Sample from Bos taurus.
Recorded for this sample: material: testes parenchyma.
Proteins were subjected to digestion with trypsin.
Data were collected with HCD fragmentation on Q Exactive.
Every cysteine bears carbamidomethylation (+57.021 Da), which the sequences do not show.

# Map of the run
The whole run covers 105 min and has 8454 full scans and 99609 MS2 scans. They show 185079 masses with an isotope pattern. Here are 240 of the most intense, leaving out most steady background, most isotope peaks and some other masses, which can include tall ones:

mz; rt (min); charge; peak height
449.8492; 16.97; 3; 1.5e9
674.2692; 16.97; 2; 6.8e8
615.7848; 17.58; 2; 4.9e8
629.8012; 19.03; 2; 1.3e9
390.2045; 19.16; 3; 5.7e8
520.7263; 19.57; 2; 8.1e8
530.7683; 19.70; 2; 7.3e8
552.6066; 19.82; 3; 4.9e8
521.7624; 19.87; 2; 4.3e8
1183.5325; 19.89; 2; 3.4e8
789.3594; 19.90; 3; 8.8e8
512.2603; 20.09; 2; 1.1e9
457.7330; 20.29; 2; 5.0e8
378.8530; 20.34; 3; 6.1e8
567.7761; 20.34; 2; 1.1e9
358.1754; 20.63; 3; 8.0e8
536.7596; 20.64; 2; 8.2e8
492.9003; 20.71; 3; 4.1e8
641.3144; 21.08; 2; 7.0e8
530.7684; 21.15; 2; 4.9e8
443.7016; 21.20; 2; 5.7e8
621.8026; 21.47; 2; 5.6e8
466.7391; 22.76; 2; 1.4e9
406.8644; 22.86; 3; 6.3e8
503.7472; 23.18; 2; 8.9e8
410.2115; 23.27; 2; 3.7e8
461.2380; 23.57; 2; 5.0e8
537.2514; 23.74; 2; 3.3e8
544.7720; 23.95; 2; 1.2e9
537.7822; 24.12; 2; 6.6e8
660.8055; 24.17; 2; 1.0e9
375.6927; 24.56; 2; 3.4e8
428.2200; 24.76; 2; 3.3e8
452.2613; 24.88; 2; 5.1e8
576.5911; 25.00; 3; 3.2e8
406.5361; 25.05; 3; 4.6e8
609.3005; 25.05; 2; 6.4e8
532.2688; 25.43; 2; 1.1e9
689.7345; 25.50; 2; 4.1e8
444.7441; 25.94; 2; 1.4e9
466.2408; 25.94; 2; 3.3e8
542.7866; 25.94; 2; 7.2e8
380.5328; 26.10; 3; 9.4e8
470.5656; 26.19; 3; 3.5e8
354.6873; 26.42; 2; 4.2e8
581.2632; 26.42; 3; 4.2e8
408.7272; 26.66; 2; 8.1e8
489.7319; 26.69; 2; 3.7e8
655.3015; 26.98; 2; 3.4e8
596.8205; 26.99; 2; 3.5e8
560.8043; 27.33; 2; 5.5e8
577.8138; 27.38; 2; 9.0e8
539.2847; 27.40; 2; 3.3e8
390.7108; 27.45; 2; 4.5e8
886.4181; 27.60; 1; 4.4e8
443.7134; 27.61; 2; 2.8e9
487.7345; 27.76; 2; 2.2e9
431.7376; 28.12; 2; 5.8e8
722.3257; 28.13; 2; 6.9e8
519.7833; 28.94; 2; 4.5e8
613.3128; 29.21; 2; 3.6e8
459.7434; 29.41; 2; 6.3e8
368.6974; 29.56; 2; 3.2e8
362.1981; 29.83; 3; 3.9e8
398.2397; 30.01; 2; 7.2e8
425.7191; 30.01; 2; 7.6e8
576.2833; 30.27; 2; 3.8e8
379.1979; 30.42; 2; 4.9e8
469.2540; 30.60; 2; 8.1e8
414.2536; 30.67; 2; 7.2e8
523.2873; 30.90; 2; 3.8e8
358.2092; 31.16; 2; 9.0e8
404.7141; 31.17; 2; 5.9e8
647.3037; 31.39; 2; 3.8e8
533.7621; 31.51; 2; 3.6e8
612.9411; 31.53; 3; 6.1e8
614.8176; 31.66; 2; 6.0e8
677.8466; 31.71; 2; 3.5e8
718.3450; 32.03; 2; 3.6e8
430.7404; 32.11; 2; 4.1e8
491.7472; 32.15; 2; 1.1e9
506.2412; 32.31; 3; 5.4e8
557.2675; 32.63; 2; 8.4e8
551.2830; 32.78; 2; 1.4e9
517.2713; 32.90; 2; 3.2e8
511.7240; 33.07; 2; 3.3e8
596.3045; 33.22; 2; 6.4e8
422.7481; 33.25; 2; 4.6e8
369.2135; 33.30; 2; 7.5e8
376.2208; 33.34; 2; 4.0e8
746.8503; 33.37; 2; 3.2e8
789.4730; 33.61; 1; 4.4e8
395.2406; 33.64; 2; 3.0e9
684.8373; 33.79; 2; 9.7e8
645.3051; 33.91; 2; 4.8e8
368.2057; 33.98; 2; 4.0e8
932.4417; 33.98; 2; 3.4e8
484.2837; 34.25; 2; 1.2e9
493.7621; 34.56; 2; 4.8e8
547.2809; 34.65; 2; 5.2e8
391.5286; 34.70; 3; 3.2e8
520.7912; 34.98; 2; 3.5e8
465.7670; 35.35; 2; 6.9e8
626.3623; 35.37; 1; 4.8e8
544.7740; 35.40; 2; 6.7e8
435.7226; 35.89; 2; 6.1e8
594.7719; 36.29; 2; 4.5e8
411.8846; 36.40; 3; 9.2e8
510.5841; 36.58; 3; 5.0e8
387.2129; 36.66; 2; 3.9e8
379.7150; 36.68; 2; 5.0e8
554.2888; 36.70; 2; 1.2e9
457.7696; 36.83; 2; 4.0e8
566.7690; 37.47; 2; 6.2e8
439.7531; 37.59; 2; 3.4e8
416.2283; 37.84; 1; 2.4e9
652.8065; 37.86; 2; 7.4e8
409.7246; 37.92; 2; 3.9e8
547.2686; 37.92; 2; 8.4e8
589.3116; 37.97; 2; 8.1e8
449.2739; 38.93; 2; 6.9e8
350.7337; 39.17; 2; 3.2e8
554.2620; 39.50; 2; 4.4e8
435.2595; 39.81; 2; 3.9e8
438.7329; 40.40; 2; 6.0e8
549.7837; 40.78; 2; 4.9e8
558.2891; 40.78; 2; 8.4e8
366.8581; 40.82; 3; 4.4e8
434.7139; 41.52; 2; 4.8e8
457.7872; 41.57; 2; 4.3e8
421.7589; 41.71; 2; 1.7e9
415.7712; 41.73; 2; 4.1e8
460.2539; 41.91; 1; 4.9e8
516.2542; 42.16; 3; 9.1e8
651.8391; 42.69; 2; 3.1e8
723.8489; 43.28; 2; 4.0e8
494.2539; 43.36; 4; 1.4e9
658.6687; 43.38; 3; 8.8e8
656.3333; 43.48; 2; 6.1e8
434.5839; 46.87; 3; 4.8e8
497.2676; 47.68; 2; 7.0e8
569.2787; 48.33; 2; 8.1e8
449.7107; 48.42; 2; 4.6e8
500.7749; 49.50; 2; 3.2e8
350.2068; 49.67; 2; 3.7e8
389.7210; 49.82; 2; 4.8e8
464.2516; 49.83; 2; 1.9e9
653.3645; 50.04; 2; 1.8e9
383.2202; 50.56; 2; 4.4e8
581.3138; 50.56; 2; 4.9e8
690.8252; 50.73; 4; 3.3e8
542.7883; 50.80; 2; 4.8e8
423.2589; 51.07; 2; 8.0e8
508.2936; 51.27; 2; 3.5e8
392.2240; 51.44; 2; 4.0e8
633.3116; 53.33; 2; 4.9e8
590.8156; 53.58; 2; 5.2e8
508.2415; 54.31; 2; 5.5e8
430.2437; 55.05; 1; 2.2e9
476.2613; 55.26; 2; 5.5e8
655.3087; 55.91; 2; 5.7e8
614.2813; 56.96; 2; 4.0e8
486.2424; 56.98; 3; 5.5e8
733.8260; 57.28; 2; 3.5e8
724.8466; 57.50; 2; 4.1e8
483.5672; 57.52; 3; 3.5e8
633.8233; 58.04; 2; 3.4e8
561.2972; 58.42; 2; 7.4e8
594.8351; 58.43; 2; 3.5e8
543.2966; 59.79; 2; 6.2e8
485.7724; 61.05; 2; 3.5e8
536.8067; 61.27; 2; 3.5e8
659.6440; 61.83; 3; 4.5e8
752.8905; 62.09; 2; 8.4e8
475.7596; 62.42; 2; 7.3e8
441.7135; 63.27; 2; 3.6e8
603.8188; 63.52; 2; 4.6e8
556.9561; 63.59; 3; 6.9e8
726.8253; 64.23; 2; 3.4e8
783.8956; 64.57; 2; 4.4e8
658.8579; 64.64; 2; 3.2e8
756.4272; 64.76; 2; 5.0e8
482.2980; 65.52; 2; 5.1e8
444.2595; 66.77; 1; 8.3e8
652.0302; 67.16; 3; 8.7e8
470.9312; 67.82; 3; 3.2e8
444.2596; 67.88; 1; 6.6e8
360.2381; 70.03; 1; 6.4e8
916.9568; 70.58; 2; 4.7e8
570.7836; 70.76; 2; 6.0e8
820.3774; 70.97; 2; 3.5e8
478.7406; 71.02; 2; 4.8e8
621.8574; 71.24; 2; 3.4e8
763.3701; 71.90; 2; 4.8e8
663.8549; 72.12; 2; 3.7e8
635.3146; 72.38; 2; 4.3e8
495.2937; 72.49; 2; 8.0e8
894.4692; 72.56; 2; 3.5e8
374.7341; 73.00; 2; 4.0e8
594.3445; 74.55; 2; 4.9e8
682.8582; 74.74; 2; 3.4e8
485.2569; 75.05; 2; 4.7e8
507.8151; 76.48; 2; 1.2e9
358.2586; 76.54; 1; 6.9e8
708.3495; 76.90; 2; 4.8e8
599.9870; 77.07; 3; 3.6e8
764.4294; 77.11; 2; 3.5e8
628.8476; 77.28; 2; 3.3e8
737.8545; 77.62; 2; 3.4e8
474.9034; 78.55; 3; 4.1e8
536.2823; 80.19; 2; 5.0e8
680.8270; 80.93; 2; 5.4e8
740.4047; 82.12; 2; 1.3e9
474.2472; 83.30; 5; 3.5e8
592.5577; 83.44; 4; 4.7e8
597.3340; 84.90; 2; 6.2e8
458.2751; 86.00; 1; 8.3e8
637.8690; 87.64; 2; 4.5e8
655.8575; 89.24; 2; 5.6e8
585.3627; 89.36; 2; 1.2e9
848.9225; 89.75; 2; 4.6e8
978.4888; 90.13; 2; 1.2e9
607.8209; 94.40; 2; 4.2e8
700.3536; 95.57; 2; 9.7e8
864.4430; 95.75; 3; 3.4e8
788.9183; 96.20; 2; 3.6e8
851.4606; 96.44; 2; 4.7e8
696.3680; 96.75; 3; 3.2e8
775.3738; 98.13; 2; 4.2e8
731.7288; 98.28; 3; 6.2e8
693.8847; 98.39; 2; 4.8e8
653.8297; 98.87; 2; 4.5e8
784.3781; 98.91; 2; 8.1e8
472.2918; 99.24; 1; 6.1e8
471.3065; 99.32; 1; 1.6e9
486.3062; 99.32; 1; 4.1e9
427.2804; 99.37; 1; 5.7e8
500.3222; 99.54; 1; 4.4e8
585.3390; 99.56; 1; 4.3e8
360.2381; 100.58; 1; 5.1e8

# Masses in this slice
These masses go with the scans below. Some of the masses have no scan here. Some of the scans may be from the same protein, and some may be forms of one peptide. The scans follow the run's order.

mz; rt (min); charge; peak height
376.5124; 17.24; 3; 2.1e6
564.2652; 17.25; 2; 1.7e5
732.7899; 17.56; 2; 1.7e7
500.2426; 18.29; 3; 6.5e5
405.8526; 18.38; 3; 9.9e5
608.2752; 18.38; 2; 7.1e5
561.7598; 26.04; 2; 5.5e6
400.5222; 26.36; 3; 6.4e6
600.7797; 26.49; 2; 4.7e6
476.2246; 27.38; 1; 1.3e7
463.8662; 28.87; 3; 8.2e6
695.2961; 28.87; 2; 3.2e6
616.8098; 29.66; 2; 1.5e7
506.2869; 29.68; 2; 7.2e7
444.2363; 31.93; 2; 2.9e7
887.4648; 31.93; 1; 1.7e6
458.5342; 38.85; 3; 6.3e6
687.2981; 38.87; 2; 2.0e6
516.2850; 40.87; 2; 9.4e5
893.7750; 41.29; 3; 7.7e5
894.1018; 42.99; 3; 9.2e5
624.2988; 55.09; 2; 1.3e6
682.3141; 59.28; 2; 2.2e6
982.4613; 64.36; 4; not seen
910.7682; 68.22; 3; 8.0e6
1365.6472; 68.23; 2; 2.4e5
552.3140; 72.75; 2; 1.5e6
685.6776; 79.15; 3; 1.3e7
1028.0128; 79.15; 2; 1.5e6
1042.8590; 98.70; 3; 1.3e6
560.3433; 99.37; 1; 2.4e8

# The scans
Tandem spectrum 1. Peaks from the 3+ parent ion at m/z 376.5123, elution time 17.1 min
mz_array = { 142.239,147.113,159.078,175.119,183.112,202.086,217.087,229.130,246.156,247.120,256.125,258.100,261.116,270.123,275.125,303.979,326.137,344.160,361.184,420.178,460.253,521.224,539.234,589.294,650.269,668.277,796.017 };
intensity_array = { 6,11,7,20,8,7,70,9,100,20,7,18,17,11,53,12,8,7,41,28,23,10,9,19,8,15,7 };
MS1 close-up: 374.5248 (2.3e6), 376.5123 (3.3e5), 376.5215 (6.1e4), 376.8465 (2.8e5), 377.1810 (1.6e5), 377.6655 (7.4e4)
Fragment assignments: 175.12 is y(1) +R, 246.16 is y(2) +A, 361.18 is y(3) +D, 460.25 is y(4) +V, 589.29 is y(5) +E, 275.13 is b(2) +HH, 539.23 is b(4) +YT, 270.12 is b(4)++, 668.28 is b(5) +E, 229.13 is y(2)-NH3, 344.16 is y(3)-NH3, 420.18 is b(3)-H2O, 521.22 is b(4)-H2O, 261.12 is b(4)-H2O++, 650.27 is b(5)-H2O
Call: HHYTEVDAR 99%
From: Cdc42 effector protein 1 (CDC42EP1, Q17QW1)

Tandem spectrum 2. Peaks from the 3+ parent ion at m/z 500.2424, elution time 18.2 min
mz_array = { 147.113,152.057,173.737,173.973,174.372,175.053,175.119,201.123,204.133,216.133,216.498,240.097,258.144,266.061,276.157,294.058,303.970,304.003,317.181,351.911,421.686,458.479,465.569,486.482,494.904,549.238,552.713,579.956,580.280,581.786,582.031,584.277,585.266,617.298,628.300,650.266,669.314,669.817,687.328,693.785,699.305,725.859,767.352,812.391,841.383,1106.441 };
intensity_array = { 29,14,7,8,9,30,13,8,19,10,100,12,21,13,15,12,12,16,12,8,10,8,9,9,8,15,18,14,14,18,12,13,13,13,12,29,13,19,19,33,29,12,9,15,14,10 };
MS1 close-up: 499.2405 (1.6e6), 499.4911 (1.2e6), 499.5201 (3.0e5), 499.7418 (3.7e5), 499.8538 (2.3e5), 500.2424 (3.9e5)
Fragment assignments: 147.11 is y(1) +K, 276.16 is y(2) +E, 585.27 is y(5) +GHD, 699.31 is y(6) +N, 812.39 is y(7) +L, 216.13 is b(2) +SK, 687.33 is b(6), 258.14 is y(2)-H2O, 669.31 is b(6)-H2O, 317.18 is a(3)
Call: SKEDQVLNGHDEK 99%
From: Poly(A) binding protein interacting protein 2B (PAIP2B, A0A3Q1NEJ5)

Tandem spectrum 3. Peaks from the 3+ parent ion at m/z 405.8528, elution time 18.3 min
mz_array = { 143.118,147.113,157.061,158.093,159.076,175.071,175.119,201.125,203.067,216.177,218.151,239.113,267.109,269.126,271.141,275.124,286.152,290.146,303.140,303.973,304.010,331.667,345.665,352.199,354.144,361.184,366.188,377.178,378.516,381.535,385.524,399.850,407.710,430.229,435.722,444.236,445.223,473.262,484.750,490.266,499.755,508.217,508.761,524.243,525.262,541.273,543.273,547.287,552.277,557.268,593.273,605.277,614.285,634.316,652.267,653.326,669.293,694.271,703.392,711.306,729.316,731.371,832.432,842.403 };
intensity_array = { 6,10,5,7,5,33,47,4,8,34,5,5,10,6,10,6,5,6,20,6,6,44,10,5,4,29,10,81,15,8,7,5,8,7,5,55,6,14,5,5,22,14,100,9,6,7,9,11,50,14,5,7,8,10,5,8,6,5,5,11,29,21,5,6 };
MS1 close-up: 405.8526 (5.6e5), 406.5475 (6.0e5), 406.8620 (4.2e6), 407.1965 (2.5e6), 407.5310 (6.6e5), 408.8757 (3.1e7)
Fragment assignments: 175.12 is y(1) +R, 361.18 is y(3) +GE, 508.22 is y(4) +M[Oxidation], 605.28 is y(5) +P, 303.14 is y(5)++, 267.11 is b(2) +HE, 354.14 is b(3) +S, 524.24 is b(5) +LG, 158.09 is y(1)-NH3, 286.15 is y(2)-H2O, 541.27 is y(5)-CH4SO, 271.14 is y(5)-CH4SO++, 593.27 is b(6)-H2O, 345.67 is b(7)-H2O++, 239.11 is a(2), 399.85 is prec-H2O+++
Call: HESLGSPM[Oxidation]GER 99%
From: Starch-binding domain-containing protein 1 (STBD1, E1BAJ4)

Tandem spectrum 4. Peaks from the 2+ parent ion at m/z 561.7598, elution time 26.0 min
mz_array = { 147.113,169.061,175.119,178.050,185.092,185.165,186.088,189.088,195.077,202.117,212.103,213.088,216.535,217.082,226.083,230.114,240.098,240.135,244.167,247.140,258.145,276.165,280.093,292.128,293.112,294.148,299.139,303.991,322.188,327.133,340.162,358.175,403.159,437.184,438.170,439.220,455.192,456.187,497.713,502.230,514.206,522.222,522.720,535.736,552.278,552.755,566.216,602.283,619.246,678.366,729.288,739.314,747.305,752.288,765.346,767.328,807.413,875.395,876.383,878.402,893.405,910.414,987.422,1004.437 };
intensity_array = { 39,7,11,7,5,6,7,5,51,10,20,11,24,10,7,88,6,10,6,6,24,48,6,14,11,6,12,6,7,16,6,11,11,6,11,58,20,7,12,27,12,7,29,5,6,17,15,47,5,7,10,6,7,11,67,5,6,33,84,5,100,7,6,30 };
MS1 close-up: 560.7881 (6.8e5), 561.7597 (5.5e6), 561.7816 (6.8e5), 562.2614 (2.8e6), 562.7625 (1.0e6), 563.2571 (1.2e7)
Fragment assignments: 147.11 is y(1) +K, 439.22 is y(3) +YE, 602.28 is y(4) +Y, 765.35 is y(5) +Y, 893.41 is y(6) +Q, 230.11 is b(2) +TQ, 358.18 is b(3) +Q, 258.15 is y(2)-H2O, 875.40 is y(6)-H2O, 876.38 is y(6)-NH3, 1004.44 is y(7)-NH3, 502.23 is y(7)-H2O++, 212.10 is b(2)-H2O, 213.09 is b(2)-NH3, 340.16 is b(3)-H2O, 202.12 is a(2), 552.76 is prec-H2O++, 292.13 is int QY, 293.11 is int YE, 299.14 is int YY-CO, 327.13 is int YY, 455.19 is int QYY
Call: TQQYYYEK 99%
From: Glycogen phosphorylase, liver form (PYGL, Q0VCM4)

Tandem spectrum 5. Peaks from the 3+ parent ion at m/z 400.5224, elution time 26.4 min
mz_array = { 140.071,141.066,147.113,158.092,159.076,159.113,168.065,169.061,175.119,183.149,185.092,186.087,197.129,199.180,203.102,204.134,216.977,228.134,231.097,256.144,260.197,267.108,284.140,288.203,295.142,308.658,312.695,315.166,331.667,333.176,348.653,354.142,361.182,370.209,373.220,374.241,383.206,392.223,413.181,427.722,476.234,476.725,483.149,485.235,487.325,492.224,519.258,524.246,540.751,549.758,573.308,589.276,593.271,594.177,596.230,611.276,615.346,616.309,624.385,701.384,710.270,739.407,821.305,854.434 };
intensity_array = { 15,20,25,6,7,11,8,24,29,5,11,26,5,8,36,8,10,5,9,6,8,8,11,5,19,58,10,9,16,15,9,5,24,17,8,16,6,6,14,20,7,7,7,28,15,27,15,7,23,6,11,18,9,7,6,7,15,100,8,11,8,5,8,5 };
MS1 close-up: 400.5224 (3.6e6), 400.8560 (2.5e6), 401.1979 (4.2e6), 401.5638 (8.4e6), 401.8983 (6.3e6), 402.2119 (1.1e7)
Relative to scan 3, the neutral mass is about 15.99 Da lighter. Shared peaks include that scan's b(2), b(3), b(5), y(1) and y(3). Shifted by that mass, divided by the ion's charge: that scan's y(4) to 492.22, y(5) to 589.28, y(5)++ to 295.14.
Fragment assignments: 175.12 is y(1) +R, 361.18 is y(3) +GE, 492.22 is y(4) +M, 589.28 is y(5) +P, 295.14 is y(5)++, 267.11 is b(2) +HE, 354.14 is b(3) +S, 524.25 is b(5) +LG, 611.28 is b(6) +S, 158.09 is y(1)-NH3, 593.27 is b(6)-H2O
Call: HESLGSPMGER 99%
From: Starch-binding domain-containing protein 1 (STBD1, E1BAJ4)

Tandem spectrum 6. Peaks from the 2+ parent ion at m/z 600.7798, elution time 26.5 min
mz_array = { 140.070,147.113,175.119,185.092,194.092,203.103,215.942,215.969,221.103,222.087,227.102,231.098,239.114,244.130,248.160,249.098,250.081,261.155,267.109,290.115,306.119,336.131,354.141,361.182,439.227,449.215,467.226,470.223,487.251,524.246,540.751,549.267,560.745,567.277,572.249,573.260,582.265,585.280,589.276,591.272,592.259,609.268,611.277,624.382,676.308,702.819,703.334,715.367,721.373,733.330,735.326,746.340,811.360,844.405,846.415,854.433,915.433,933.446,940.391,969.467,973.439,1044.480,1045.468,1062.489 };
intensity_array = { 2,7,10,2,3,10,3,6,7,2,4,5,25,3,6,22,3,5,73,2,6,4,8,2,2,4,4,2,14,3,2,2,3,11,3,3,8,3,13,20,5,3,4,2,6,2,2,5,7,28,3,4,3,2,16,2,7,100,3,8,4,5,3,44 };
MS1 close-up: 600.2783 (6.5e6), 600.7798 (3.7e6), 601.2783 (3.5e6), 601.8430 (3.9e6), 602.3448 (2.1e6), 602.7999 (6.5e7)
Fragment assignments: 175.12 is y(1) +R, 361.18 is y(3) +GE, 589.28 is y(5) +PM, 676.31 is y(6) +S, 733.33 is y(7) +G, 846.42 is y(8) +L, 933.45 is y(9) +S, 1062.49 is y(10) +E, 267.11 is b(2) +HE, 354.14 is b(3) +S, 467.23 is b(4) +L, 524.25 is b(5) +G, 611.28 is b(6) +S, 572.25 is y(5)-NH3, 915.43 is y(9)-H2O, 1044.48 is y(10)-H2O, 1045.47 is y(10)-NH3, 249.10 is b(2)-H2O, 336.13 is b(3)-H2O, 449.22 is b(4)-H2O, 239.11 is a(2), 439.23 is a(4), 591.27 is prec-H2O++, 185.09 is int SP
Call: HESLGSPMGER at M+1 99%
From: Starch-binding domain-containing protein 1 (STBD1, E1BAJ4)

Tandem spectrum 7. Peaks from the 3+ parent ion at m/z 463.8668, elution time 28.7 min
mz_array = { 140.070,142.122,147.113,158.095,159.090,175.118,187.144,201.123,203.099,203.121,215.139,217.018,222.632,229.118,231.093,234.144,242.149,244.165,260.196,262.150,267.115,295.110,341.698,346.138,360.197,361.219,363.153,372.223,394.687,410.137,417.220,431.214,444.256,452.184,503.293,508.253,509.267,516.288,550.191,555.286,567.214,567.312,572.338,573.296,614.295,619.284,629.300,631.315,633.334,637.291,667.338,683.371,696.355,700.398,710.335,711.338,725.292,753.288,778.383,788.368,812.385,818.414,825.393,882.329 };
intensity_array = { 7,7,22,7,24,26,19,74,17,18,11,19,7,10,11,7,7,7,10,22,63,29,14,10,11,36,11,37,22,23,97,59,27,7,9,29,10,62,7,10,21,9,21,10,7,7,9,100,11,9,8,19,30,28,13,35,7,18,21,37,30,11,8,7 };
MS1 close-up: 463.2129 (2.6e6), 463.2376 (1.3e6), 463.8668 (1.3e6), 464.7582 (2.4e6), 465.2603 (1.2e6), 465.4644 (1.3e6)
Fragment assignments: 175.12 is y(1) +R, 262.15 is y(2) +S, 361.22 is y(3) +V, 508.25 is y(4) +M[Oxidation], 637.29 is y(5) +E, 452.18 is b(4), 567.21 is b(5) +D, 753.29 is b(6) +W, 882.33 is b(7) +E, 444.26 is y(4)-CH4SO, 573.30 is y(5)-CH4SO, 619.28 is y(5)-H2O, 550.19 is b(5)-NH3, 158.10 is a(2), 725.29 is a(6), 159.09 is imm(W)
Call: ANHEDWEM[Oxidation]VSR 99%
From: Starch-binding domain-containing protein 1 (STBD1, E1BAJ4)
Probable co-eluting peptide: M[Oxidation]FDVGGQR, 2+, precursor 463.21. Ions: 295.11 is b(2), 360.20 is y(3), 410.14 is b(3), 417.22 is y(4), 516.29 is y(5), 631.32 is y(6), 778.38 is y(7)

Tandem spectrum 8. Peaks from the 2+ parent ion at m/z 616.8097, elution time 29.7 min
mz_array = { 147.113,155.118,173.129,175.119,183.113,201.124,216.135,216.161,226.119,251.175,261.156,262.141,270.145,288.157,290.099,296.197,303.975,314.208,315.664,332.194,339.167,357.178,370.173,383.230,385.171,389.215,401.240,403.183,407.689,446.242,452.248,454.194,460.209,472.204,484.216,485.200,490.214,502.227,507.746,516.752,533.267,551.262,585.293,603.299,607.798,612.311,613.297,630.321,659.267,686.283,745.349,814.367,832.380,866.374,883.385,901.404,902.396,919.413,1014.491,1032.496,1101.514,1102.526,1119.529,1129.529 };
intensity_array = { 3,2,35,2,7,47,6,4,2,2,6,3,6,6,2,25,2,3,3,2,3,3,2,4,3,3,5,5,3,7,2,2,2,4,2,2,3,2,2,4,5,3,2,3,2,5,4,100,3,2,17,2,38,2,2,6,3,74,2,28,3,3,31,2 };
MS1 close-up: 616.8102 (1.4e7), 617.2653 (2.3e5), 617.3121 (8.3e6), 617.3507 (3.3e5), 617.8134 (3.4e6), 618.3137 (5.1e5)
Fragment assignments: 147.11 is y(1) +K, 261.16 is y(2) +N, 332.19 is y(3) +A, 389.22 is y(4) +G, 533.27 is y(6) +SG, 630.32 is y(7) +P, 315.66 is y(7)++, 745.35 is y(8) +D, 832.38 is y(9) +S, 919.41 is y(10) +S, 460.21 is y(10)++, 1032.50 is y(11) +L, 516.75 is y(11)++, 1119.53 is y(12) +S, 201.12 is b(2) +IS, 314.21 is b(3) +L, 401.24 is b(4) +S, 603.30 is b(6) +SD, 612.31 is y(7)-H2O, 613.30 is y(7)-NH3, 814.37 is y(9)-H2O, 407.69 is y(9)-H2O++, 901.40 is y(10)-H2O, 1014.49 is y(11)-H2O, 507.75 is y(11)-H2O++, 1101.51 is y(12)-H2O, 551.26 is y(12)-H2O++, 183.11 is b(2)-H2O, 296.20 is b(3)-H2O, 383.23 is b(4)-H2O, 585.29 is b(6)-H2O, 173.13 is a(2), 270.15 is int SLS-H2O, 288.16 is int SLS, 290.10 is int SSD, 370.17 is int PSGGA, 403.18 is int LSSD, 484.22 is int PSGGAN, 1102.53 is y(12)-H2O isotope
Call: ISLSSDPSGGANK 99%
From: Glycogen phosphorylase, liver form (PYGL, Q0VCM4)

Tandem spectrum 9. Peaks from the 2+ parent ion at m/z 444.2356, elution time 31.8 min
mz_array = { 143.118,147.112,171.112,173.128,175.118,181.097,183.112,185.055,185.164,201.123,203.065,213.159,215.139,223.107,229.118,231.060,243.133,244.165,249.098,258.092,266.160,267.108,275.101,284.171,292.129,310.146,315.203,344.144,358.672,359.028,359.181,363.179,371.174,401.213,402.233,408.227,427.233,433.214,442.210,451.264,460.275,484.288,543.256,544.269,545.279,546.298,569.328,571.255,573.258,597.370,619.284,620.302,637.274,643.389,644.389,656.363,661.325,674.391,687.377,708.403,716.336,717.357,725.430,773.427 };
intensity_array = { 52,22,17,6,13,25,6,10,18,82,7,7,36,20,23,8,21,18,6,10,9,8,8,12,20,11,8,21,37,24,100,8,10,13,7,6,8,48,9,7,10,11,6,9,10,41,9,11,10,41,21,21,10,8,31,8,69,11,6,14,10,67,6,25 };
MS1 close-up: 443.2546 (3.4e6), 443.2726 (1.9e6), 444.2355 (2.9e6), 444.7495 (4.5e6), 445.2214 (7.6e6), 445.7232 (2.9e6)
Fragment assignments: 147.11 is y(1) +K, 460.28 is y(4) +LAE, 620.30 is y(5) +C, 717.36 is y(6) +P, 359.18 is y(6)++, 171.11 is b(2) +AV, 143.12 is a(2), 371.17 is int PCL, 442.21 is int PCLA, 571.26 is int PCLAE
Call: AVPCLAEK 90%
From: Starch-binding domain-containing protein 1 (STBD1, E1BAJ4)

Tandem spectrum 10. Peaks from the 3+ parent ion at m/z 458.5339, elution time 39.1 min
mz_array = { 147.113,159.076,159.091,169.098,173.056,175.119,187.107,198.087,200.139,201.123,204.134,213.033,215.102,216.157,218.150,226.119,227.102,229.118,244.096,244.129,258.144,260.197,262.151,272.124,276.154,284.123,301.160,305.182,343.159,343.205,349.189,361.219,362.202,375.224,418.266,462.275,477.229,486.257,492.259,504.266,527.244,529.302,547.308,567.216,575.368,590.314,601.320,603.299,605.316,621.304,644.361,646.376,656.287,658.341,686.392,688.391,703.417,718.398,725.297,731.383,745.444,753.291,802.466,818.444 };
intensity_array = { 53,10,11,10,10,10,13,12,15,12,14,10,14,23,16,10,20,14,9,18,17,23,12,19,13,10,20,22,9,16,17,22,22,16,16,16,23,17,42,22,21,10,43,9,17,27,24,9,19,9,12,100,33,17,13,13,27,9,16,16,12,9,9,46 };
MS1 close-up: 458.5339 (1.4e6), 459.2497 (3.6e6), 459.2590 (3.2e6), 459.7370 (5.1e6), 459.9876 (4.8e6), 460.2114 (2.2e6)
Against scan 7, the neutral mass is about 16.00 Da lighter. Shared peaks include that scan's b(5), b(6), y(1), y(2) and y(3). Moved by the same mass: scan 7's y(4) to 492.26, y(5) to 621.30.
Fragment assignments: 175.12 is y(1) +R, 262.15 is y(2) +S, 361.22 is y(3) +V, 492.26 is y(4) +M, 621.30 is y(5) +E, 567.22 is b(5), 753.29 is b(6) +W, 343.21 is y(3)-H2O, 603.30 is y(5)-H2O, 725.30 is a(6), 159.09 is imm(W)
Call: ANHEDWEMVSR 90%
From: Starch-binding domain-containing protein 1 (STBD1, E1BAJ4)
Probable co-eluting peptide: DGVVEITGK, 2+, precursor 459.25. Ions: 147.11 is y(1), 173.06 is b(2), 204.13 is y(2), 272.12 is b(3), 305.18 is y(3), 418.27 is y(4), 547.31 is y(5), 646.38 is y(6), 745.44 is y(7), 802.47 is y(8)

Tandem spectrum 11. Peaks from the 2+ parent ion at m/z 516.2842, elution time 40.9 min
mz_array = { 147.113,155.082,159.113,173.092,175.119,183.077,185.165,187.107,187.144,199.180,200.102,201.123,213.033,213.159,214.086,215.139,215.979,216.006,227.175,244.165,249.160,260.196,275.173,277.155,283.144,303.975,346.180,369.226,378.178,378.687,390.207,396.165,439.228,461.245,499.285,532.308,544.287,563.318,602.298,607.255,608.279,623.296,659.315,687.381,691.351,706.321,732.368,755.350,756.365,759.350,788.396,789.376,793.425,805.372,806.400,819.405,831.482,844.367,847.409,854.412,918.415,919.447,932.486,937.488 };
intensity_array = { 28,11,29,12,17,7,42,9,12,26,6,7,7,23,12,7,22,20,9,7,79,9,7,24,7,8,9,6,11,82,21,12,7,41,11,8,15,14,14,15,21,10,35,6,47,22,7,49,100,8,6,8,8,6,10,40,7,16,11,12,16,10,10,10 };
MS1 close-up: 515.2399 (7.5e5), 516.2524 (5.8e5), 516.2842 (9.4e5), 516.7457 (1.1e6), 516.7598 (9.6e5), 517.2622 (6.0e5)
Fragment assignments: 147.11 is y(1) +K, 607.26 is y(5), 706.32 is y(6) +V, 819.41 is y(7) +L, 932.49 is y(8) +L, 213.16 is b(2) +VL, 185.17 is a(2)
Call: VLLVEDSEK 99%
From: Cilia- and flagella-associated protein 300 (CFAP300, Q2HJH8)
Probable co-eluting peptide: IYFM[Oxidation]AGASR, 2+, precursor 516.25. Ions: 175.12 is y(1), 277.16 is b(2), 390.21 is y(4), 461.25 is y(5), 608.28 is y(6), 755.35 is y(7), 918.42 is y(8)

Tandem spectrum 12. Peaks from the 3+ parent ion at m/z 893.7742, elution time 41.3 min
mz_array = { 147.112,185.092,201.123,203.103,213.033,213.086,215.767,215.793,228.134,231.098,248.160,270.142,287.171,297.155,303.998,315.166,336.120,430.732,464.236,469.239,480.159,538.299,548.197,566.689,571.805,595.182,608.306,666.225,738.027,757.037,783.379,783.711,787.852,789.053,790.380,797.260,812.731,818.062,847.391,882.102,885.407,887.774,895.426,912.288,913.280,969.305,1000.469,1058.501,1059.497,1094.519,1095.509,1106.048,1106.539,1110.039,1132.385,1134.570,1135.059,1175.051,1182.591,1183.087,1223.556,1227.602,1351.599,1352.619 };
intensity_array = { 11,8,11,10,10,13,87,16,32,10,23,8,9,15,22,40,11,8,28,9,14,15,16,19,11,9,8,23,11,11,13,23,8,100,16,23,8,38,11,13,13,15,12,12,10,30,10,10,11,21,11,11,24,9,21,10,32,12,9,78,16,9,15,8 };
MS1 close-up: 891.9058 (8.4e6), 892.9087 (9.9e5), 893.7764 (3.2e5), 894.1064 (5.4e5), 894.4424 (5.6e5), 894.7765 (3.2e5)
Fragment assignments: 147.11 is y(1) +K, 248.16 is y(2) +T, 464.24 is y(4) +SE, 1094.52 is y(10), 1223.56 is y(11) +E, 1351.60 is y(12) +Q, 1106.05 is y(20)++, 1134.57 is y(21)++ +G, 1183.09 is y(22)++ +P, 818.06 is y(23)+++ +S, 228.13 is b(3) +GGL, 315.17 is b(4) +S, 469.24 is b(6) +PG, 608.31 is b(13)++, 297.16 is b(4)-H2O, 287.17 is a(4), 887.77 is prec-H2O+++, 538.30 is int PGPSAK
Call: GGLSPGPSAKPEHLQESNGCLVSETK 90%
From: Starch-binding domain-containing protein 1 (STBD1, E1BAJ4)

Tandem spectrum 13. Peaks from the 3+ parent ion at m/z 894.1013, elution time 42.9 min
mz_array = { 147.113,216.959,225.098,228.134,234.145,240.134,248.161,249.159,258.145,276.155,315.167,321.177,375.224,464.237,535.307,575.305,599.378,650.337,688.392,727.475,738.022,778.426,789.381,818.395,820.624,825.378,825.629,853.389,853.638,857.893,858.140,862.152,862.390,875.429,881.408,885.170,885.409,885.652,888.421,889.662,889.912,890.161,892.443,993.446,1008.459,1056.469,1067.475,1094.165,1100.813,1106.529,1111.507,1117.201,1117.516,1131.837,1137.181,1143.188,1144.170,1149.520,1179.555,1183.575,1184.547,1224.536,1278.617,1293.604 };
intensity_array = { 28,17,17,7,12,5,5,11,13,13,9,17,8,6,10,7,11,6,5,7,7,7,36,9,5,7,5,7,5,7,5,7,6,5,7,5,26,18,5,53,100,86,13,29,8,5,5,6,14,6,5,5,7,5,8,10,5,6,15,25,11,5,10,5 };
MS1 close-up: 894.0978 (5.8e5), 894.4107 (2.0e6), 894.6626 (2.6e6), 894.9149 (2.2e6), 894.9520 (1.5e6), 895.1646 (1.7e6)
Relative to scan 12, the neutral mass is about 0.98 Da heavier. Shared peaks include scan 12's b(3), b(4), y(1), y(2) and y(4). Shifted by that mass, divided by the ion's charge: that scan's y(11) to 1224.54, y(20)++ to 1106.53, y(22)++ to 1183.58.
Fragment assignments: 147.11 is y(1) +K, 248.16 is y(2) +T, 464.24 is y(4) +SE, 1008.46 is y(9), 1224.54 is y(11) +ES, 1106.53 is y(20)++, 1183.58 is y(22)++ +PG, 228.13 is b(3) +GGL, 315.17 is b(4) +S, 818.40 is y(7)-H2O, 875.43 is y(8)-H2O, 857.89 is y(15)-NH3++, 888.42 is prec-NH3+++
Call: GGLSPGPSAKPEHLQESN[Deamidated]GCLVSETK 75%
From: Starch-binding domain-containing protein 1 (STBD1, E1BAJ4), if the peptide is right

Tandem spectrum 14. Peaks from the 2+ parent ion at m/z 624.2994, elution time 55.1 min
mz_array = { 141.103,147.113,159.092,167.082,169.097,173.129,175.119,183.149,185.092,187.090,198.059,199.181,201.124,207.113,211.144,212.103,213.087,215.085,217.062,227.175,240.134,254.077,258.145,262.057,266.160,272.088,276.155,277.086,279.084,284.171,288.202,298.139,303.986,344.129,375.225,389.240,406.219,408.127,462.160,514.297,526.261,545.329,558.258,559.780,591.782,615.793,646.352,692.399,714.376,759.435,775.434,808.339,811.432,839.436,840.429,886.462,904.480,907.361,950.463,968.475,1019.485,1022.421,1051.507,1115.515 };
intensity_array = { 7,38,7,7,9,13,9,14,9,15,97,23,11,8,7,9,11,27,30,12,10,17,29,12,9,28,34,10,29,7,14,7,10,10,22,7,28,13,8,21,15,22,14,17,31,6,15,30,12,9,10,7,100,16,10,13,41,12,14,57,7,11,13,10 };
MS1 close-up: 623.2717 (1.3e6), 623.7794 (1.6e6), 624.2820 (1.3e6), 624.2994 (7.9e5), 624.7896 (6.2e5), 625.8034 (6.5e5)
Fragment assignments: 175.12 is y(1) +R, 288.20 is y(2) +L, 514.30 is y(4) +PE, 714.38 is y(6) +AE, 811.43 is y(7) +P, 406.22 is y(7)++, 272.09 is b(3)-H2O
Call: DSSFPAEPELR 99%
From: Cdc42 effector protein 1 (CDC42EP1, Q17QW1)
Probable co-eluting peptide: M[Oxidation]MEM[Oxidation]FGLVEK, 2+, precursor 623.78. Ions: 147.11 is y(1), 276.16 is y(2), 279.08 is b(2), 375.23 is y(3), 408.13 is b(3), 545.33 is y(5), 692.40 is y(6), 839.44 is y(7), 968.48 is y(8)

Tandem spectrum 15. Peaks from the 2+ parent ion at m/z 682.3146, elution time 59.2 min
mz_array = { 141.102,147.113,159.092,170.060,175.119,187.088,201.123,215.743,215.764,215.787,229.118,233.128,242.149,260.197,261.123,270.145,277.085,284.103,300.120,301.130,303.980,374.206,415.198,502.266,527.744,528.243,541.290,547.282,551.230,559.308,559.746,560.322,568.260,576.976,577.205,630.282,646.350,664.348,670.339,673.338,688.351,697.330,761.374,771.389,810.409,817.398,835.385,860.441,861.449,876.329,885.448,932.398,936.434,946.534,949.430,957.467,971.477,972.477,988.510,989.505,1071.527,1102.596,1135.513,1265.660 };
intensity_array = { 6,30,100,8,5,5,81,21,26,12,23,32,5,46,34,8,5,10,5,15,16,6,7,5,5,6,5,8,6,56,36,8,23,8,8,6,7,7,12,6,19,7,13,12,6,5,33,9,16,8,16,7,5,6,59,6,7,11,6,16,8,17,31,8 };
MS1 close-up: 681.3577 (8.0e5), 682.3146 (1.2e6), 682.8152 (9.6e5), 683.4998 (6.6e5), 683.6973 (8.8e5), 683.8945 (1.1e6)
Fragment assignments: 147.11 is y(1) +K, 260.20 is y(2) +I, 559.31 is y(5) +PSD, 688.35 is y(6) +E, 835.39 is y(7) +M[Oxidation], 949.43 is y(8) +N, 1135.51 is y(9) +W, 568.26 is y(9)++, 229.12 is b(2) +DI, 415.20 is b(3) +W, 670.34 is y(6)-H2O, 771.39 is y(7)-CH4SO, 932.40 is y(8)-NH3, 559.75 is y(9)-NH3++, 201.12 is a(2), 277.09 is int M[Oxidation]E, 300.12 is int PSD, 301.13 is int WN, 577.21 is int WNM[Oxidation]E, 159.09 is imm(W)
Call: DIWNM[Oxidation]EPSDIK 99%
From: Glycogen phosphorylase, liver form (PYGL, Q0VCM4)

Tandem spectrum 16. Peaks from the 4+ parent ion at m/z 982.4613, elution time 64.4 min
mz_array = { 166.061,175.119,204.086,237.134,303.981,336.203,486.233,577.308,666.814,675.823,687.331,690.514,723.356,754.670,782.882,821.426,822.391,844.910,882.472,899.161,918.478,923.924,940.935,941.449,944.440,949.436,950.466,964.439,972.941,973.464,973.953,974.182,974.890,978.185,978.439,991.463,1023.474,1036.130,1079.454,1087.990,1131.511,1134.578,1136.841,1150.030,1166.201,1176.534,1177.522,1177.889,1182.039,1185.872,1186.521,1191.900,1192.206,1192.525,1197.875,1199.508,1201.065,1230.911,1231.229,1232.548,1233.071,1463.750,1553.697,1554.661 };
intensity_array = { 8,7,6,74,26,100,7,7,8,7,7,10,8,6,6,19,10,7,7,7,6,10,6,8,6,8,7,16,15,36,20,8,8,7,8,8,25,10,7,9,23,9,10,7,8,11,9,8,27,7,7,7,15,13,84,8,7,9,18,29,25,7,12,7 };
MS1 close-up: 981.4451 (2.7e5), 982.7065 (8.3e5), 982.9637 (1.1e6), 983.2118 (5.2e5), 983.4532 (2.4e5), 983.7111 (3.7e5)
Fragment assignments: 175.12 is y(1) +R, 949.44 is y(9), 944.44 is y(17)++, 972.94 is y(18)++ +G, 1023.47 is y(19)++ +T, 1087.99 is y(20)++ +E, 1131.51 is y(21)++ +S, 754.67 is y(21)+++, 1182.04 is y(22)++ +T, 1232.55 is y(23)++ +T, 1553.70 is y(29)++, 1036.13 is y(29)+++, 1197.88 is y(34)+++, 1230.91 is y(35)+++ +V, 237.13 is b(2) +VH, 336.20 is b(3) +V, 577.31 is b(6) +PSG, 821.43 is b(8) +PF, 918.48 is b(9) +P, 1134.58 is b(11) +DT, 675.82 is b(13)++ +ES, 782.88 is b(15)++ +LT, 941.45 is b(18)++ +TSE, 950.47 is b(27)+++, 964.44 is y(18)-NH3++, 991.46 is y(19)-CH4SO++, 1150.03 is y(22)-CH4SO++, 666.81 is b(13)-H2O++, 723.36 is b(14)-H2O++, 978.19 is prec-NH3++++, 486.23 is int PSGPF, 978.44 is prec-NH3++++ isotope
Call: VHVPSGPFPDTESLTTSETGNSDISRHESLGSPM[Oxidation]GER 90%
From: Starch-binding domain-containing protein 1 (STBD1, E1BAJ4)

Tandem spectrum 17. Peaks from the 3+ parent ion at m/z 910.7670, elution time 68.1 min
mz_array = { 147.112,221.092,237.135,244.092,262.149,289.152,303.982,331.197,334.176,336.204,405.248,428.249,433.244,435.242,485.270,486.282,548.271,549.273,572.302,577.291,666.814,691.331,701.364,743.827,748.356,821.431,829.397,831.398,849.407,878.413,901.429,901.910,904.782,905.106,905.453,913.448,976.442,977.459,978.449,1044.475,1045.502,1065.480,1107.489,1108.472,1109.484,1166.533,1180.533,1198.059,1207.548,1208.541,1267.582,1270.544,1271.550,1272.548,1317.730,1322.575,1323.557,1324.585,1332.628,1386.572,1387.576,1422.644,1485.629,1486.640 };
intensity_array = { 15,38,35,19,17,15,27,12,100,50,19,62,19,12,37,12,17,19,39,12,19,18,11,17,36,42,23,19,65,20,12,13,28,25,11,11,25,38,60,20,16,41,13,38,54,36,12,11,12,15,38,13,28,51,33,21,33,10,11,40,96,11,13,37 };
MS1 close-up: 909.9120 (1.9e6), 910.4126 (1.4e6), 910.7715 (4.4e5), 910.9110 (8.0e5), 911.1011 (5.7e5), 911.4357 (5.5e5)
Relative to scan 16, this peptide measures about 1196.54 Da lighter. The peaks in common include that scan's b(2), b(3) and b(8).
Fragment assignments: 262.15 is y(2) +SR, 577.29 is y(5) +SDI, 289.15 is y(5)++, 691.33 is y(6) +N, 748.36 is y(7) +G, 849.41 is y(8) +T, 978.45 is y(9) +E, 1065.48 is y(10) +S, 1166.53 is y(11) +T, 1267.58 is y(12) +T, 1198.06 is y(23)++, 237.14 is b(2) +VH, 336.20 is b(3) +V, 821.43 is b(8), 831.40 is y(8)-H2O, 1332.63 is b(13)-H2O, 666.81 is b(13)-H2O++, 905.11 is prec-NH3+++
Call: VHVPSGPFPDTESLTTSETGNSDISR 90%
From: Starch-binding domain-containing protein 1 (STBD1, E1BAJ4)

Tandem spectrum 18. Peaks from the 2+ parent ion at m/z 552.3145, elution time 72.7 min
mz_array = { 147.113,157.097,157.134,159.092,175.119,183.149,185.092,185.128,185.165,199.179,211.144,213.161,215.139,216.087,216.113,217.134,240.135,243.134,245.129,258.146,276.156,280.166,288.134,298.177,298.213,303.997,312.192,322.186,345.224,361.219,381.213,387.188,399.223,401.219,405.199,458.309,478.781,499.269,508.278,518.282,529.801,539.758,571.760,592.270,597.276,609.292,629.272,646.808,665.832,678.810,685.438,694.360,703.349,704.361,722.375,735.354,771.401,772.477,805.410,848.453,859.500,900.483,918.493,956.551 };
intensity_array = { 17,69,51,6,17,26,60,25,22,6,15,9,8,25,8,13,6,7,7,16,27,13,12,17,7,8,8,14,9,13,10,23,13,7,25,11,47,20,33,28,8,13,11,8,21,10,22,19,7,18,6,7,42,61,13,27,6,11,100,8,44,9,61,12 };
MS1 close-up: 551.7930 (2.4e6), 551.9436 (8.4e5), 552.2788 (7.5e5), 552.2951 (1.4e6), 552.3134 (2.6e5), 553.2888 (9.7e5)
Fragment assignments: 175.12 is y(1) +R, 345.22 is y(3) +LG, 458.31 is y(4) +L, 685.44 is y(6) +NL, 772.48 is y(7) +S, 859.50 is y(8) +S, 956.55 is y(9) +P, 478.78 is y(9)++, 245.13 is b(2) +FP, 217.13 is a(2)
Call: FPSSNLLLGR 90%
From: Starch-binding domain-containing protein 1 (STBD1, E1BAJ4)
Probable co-eluting peptide: SPLTWIEEK, 2+, precursor 551.79. Ions: 147.11 is y(1), 185.09 is b(2), 276.16 is y(2), 298.18 is b(3), 399.22 is b(4), 405.20 is y(3), 518.28 is y(4), 704.36 is y(5), 805.41 is y(6), 918.49 is y(7)

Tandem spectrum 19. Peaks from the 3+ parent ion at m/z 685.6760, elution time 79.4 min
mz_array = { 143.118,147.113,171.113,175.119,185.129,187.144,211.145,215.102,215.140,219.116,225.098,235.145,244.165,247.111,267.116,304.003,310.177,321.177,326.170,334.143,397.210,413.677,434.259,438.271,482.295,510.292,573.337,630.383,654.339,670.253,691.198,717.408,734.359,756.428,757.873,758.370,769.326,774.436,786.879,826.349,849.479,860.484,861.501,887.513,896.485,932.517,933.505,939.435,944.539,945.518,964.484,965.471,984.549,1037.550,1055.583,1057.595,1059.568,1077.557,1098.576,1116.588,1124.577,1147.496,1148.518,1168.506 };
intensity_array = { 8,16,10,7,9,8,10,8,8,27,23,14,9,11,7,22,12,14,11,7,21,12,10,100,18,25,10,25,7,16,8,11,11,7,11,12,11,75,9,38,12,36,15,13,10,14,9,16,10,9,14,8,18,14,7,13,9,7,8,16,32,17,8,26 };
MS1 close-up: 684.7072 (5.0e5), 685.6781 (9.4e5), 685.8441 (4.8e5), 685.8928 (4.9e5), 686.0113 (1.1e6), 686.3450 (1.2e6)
Fragment assignments: 147.11 is y(1) +K, 321.18 is y(3) +SS, 434.26 is y(4) +L, 630.38 is y(6) +PV, 717.41 is y(7) +S, 774.44 is y(8) +G, 887.51 is y(9) +L, 944.54 is y(10) +G, 1059.57 is y(11) +D, 1116.59 is y(12) +G, 225.10 is b(2) +HS, 670.25 is b(6), 769.33 is b(7) +V, 826.35 is b(8) +G, 413.68 is b(8)++, 939.44 is b(9) +L, 1168.51 is b(12) +GDG, 756.43 is y(8)-H2O, 1098.58 is y(12)-H2O
Call: HSSWGDVGLGDGLGSPVLSSK 99%
From: Starch-binding domain-containing protein 1 (STBD1, E1BAJ4)
Probable co-eluting peptide: APLDIPIPDPPPK, 2+, precursor 685.39. Ions: 244.17 is y(2), 397.21 is b(4), 438.27 is y(4), 510.29 is b(5), 860.48 is y(8)

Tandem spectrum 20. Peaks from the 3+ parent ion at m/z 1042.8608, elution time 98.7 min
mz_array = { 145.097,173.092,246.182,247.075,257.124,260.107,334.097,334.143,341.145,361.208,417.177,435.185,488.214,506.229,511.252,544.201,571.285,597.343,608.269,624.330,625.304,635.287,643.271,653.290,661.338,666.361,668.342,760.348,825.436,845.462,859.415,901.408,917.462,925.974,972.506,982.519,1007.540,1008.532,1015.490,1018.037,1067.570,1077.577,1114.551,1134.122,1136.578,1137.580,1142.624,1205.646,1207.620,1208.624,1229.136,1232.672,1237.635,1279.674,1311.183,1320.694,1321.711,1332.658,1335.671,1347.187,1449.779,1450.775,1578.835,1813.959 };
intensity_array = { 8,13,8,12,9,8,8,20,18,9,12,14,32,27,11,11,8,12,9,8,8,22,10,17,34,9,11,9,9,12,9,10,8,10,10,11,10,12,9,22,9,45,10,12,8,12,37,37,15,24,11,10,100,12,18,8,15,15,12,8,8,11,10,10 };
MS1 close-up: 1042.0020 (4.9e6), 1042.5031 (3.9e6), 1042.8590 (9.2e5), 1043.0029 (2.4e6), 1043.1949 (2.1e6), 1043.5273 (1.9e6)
Fragment assignments: 661.34 is y(5), 845.46 is y(7) +AI, 1142.62 is y(10) +PSL, 1279.67 is y(11) +H, 925.97 is y(16)++, 982.52 is y(17)++ +I, 1018.04 is y(18)++ +A, 1067.57 is y(19)++ +V, 1237.64 is y(22)++ +PDQ, 1311.18 is y(23)++ +F, 173.09 is b(2) +TA, 435.19 is b(4) +FD, 506.23 is b(5) +A, 653.29 is b(6) +F, 917.46 is y(16)-NH3++, 1205.65 is y(22)-CH4SO++, 1229.14 is y(22)-NH3++, 417.18 is b(4)-H2O, 488.21 is b(5)-H2O, 635.29 is b(6)-H2O, 145.10 is a(2), 341.15 is int PDQ, 511.25 is int PDQVA
Call: TAFDAFPDQVAIQLNDTHPSLAIPELM[Oxidation]R 90%
From: Glycogen phosphorylase, liver form (PYGL, Q0VCM4)
Probable co-eluting peptide: DMMQQQLAEYQELLDVK, 2+, precursor 1041.50. Ions: 246.18 is y(2), 247.08 is b(2), 361.21 is y(3), 1007.54 is y(8), 1136.58 is y(9), 1207.62 is y(10)

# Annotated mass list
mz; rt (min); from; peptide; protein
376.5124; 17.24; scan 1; HHYTEVDAR; CDC42EP1
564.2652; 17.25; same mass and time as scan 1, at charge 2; HHYTEVDAR; CDC42EP1
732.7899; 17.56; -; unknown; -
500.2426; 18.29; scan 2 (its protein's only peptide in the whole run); SKEDQVLNGHDEK; PAIP2B (rests on one peptide)
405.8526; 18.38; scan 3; HESLGSPM[Oxidation]GER; STBD1
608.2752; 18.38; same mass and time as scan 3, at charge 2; HESLGSPM[Oxidation]GER; STBD1
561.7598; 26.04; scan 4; TQQYYYEK; PYGL
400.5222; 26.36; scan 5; HESLGSPMGER; STBD1
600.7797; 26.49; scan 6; HESLGSPMGER at M+1; STBD1
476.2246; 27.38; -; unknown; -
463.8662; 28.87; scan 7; ANHEDWEM[Oxidation]VSR; STBD1
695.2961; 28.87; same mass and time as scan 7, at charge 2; ANHEDWEM[Oxidation]VSR; STBD1
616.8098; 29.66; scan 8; ISLSSDPSGGANK; PYGL
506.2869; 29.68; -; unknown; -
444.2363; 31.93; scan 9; AVPCLAEK; STBD1
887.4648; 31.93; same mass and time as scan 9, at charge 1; AVPCLAEK; STBD1
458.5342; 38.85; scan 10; ANHEDWEMVSR; STBD1
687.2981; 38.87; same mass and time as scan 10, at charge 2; ANHEDWEMVSR; STBD1
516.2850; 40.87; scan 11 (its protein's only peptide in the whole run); VLLVEDSEK; CFAP300 (rests on one peptide)
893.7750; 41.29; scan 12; GGLSPGPSAKPEHLQESNGCLVSETK; STBD1
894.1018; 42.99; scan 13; GGLSPGPSAKPEHLQESN[Deamidated]GCLVSETK (uncertain); STBD1, if the peptide is right
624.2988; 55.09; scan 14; DSSFPAEPELR; CDC42EP1
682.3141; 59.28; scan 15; DIWNM[Oxidation]EPSDIK; PYGL
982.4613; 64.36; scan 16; VHVPSGPFPDTESLTTSETGNSDISRHESLGSPM[Oxidation]GER; STBD1
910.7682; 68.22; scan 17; VHVPSGPFPDTESLTTSETGNSDISR; STBD1
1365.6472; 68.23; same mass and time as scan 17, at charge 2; VHVPSGPFPDTESLTTSETGNSDISR; STBD1
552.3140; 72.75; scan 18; FPSSNLLLGR; STBD1
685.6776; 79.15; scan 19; HSSWGDVGLGDGLGSPVLSSK; STBD1
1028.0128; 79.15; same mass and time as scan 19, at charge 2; HSSWGDVGLGDGLGSPVLSSK; STBD1
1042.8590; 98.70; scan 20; TAFDAFPDQVAIQLNDTHPSLAIPELM[Oxidation]R; PYGL
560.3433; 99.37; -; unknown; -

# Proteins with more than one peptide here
- Scans 1 and 14: 2 peptides of Cdc42 effector protein 1 (CDC42EP1, Q17QW1). These scans cover residues 178-188 and 299-307 of its 361 residues.
- Scans 3, 5, 6, 7, 9, 10, 12, 16, 17, 18 and 19: 8 peptides of Starch-binding domain-containing protein 1 (STBD1, E1BAJ4). These scans cover residues 55-80, 107-143, 155-172 and 187-218 of its 334 residues. Scan 13 may belong here too.
- Scans 4, 8, 15 and 20: 4 peptides of Glycogen phosphorylase, liver form (PYGL, Q0VCM4). These scans cover residues 71-78, 325-352 and 824-847 of its 851 residues.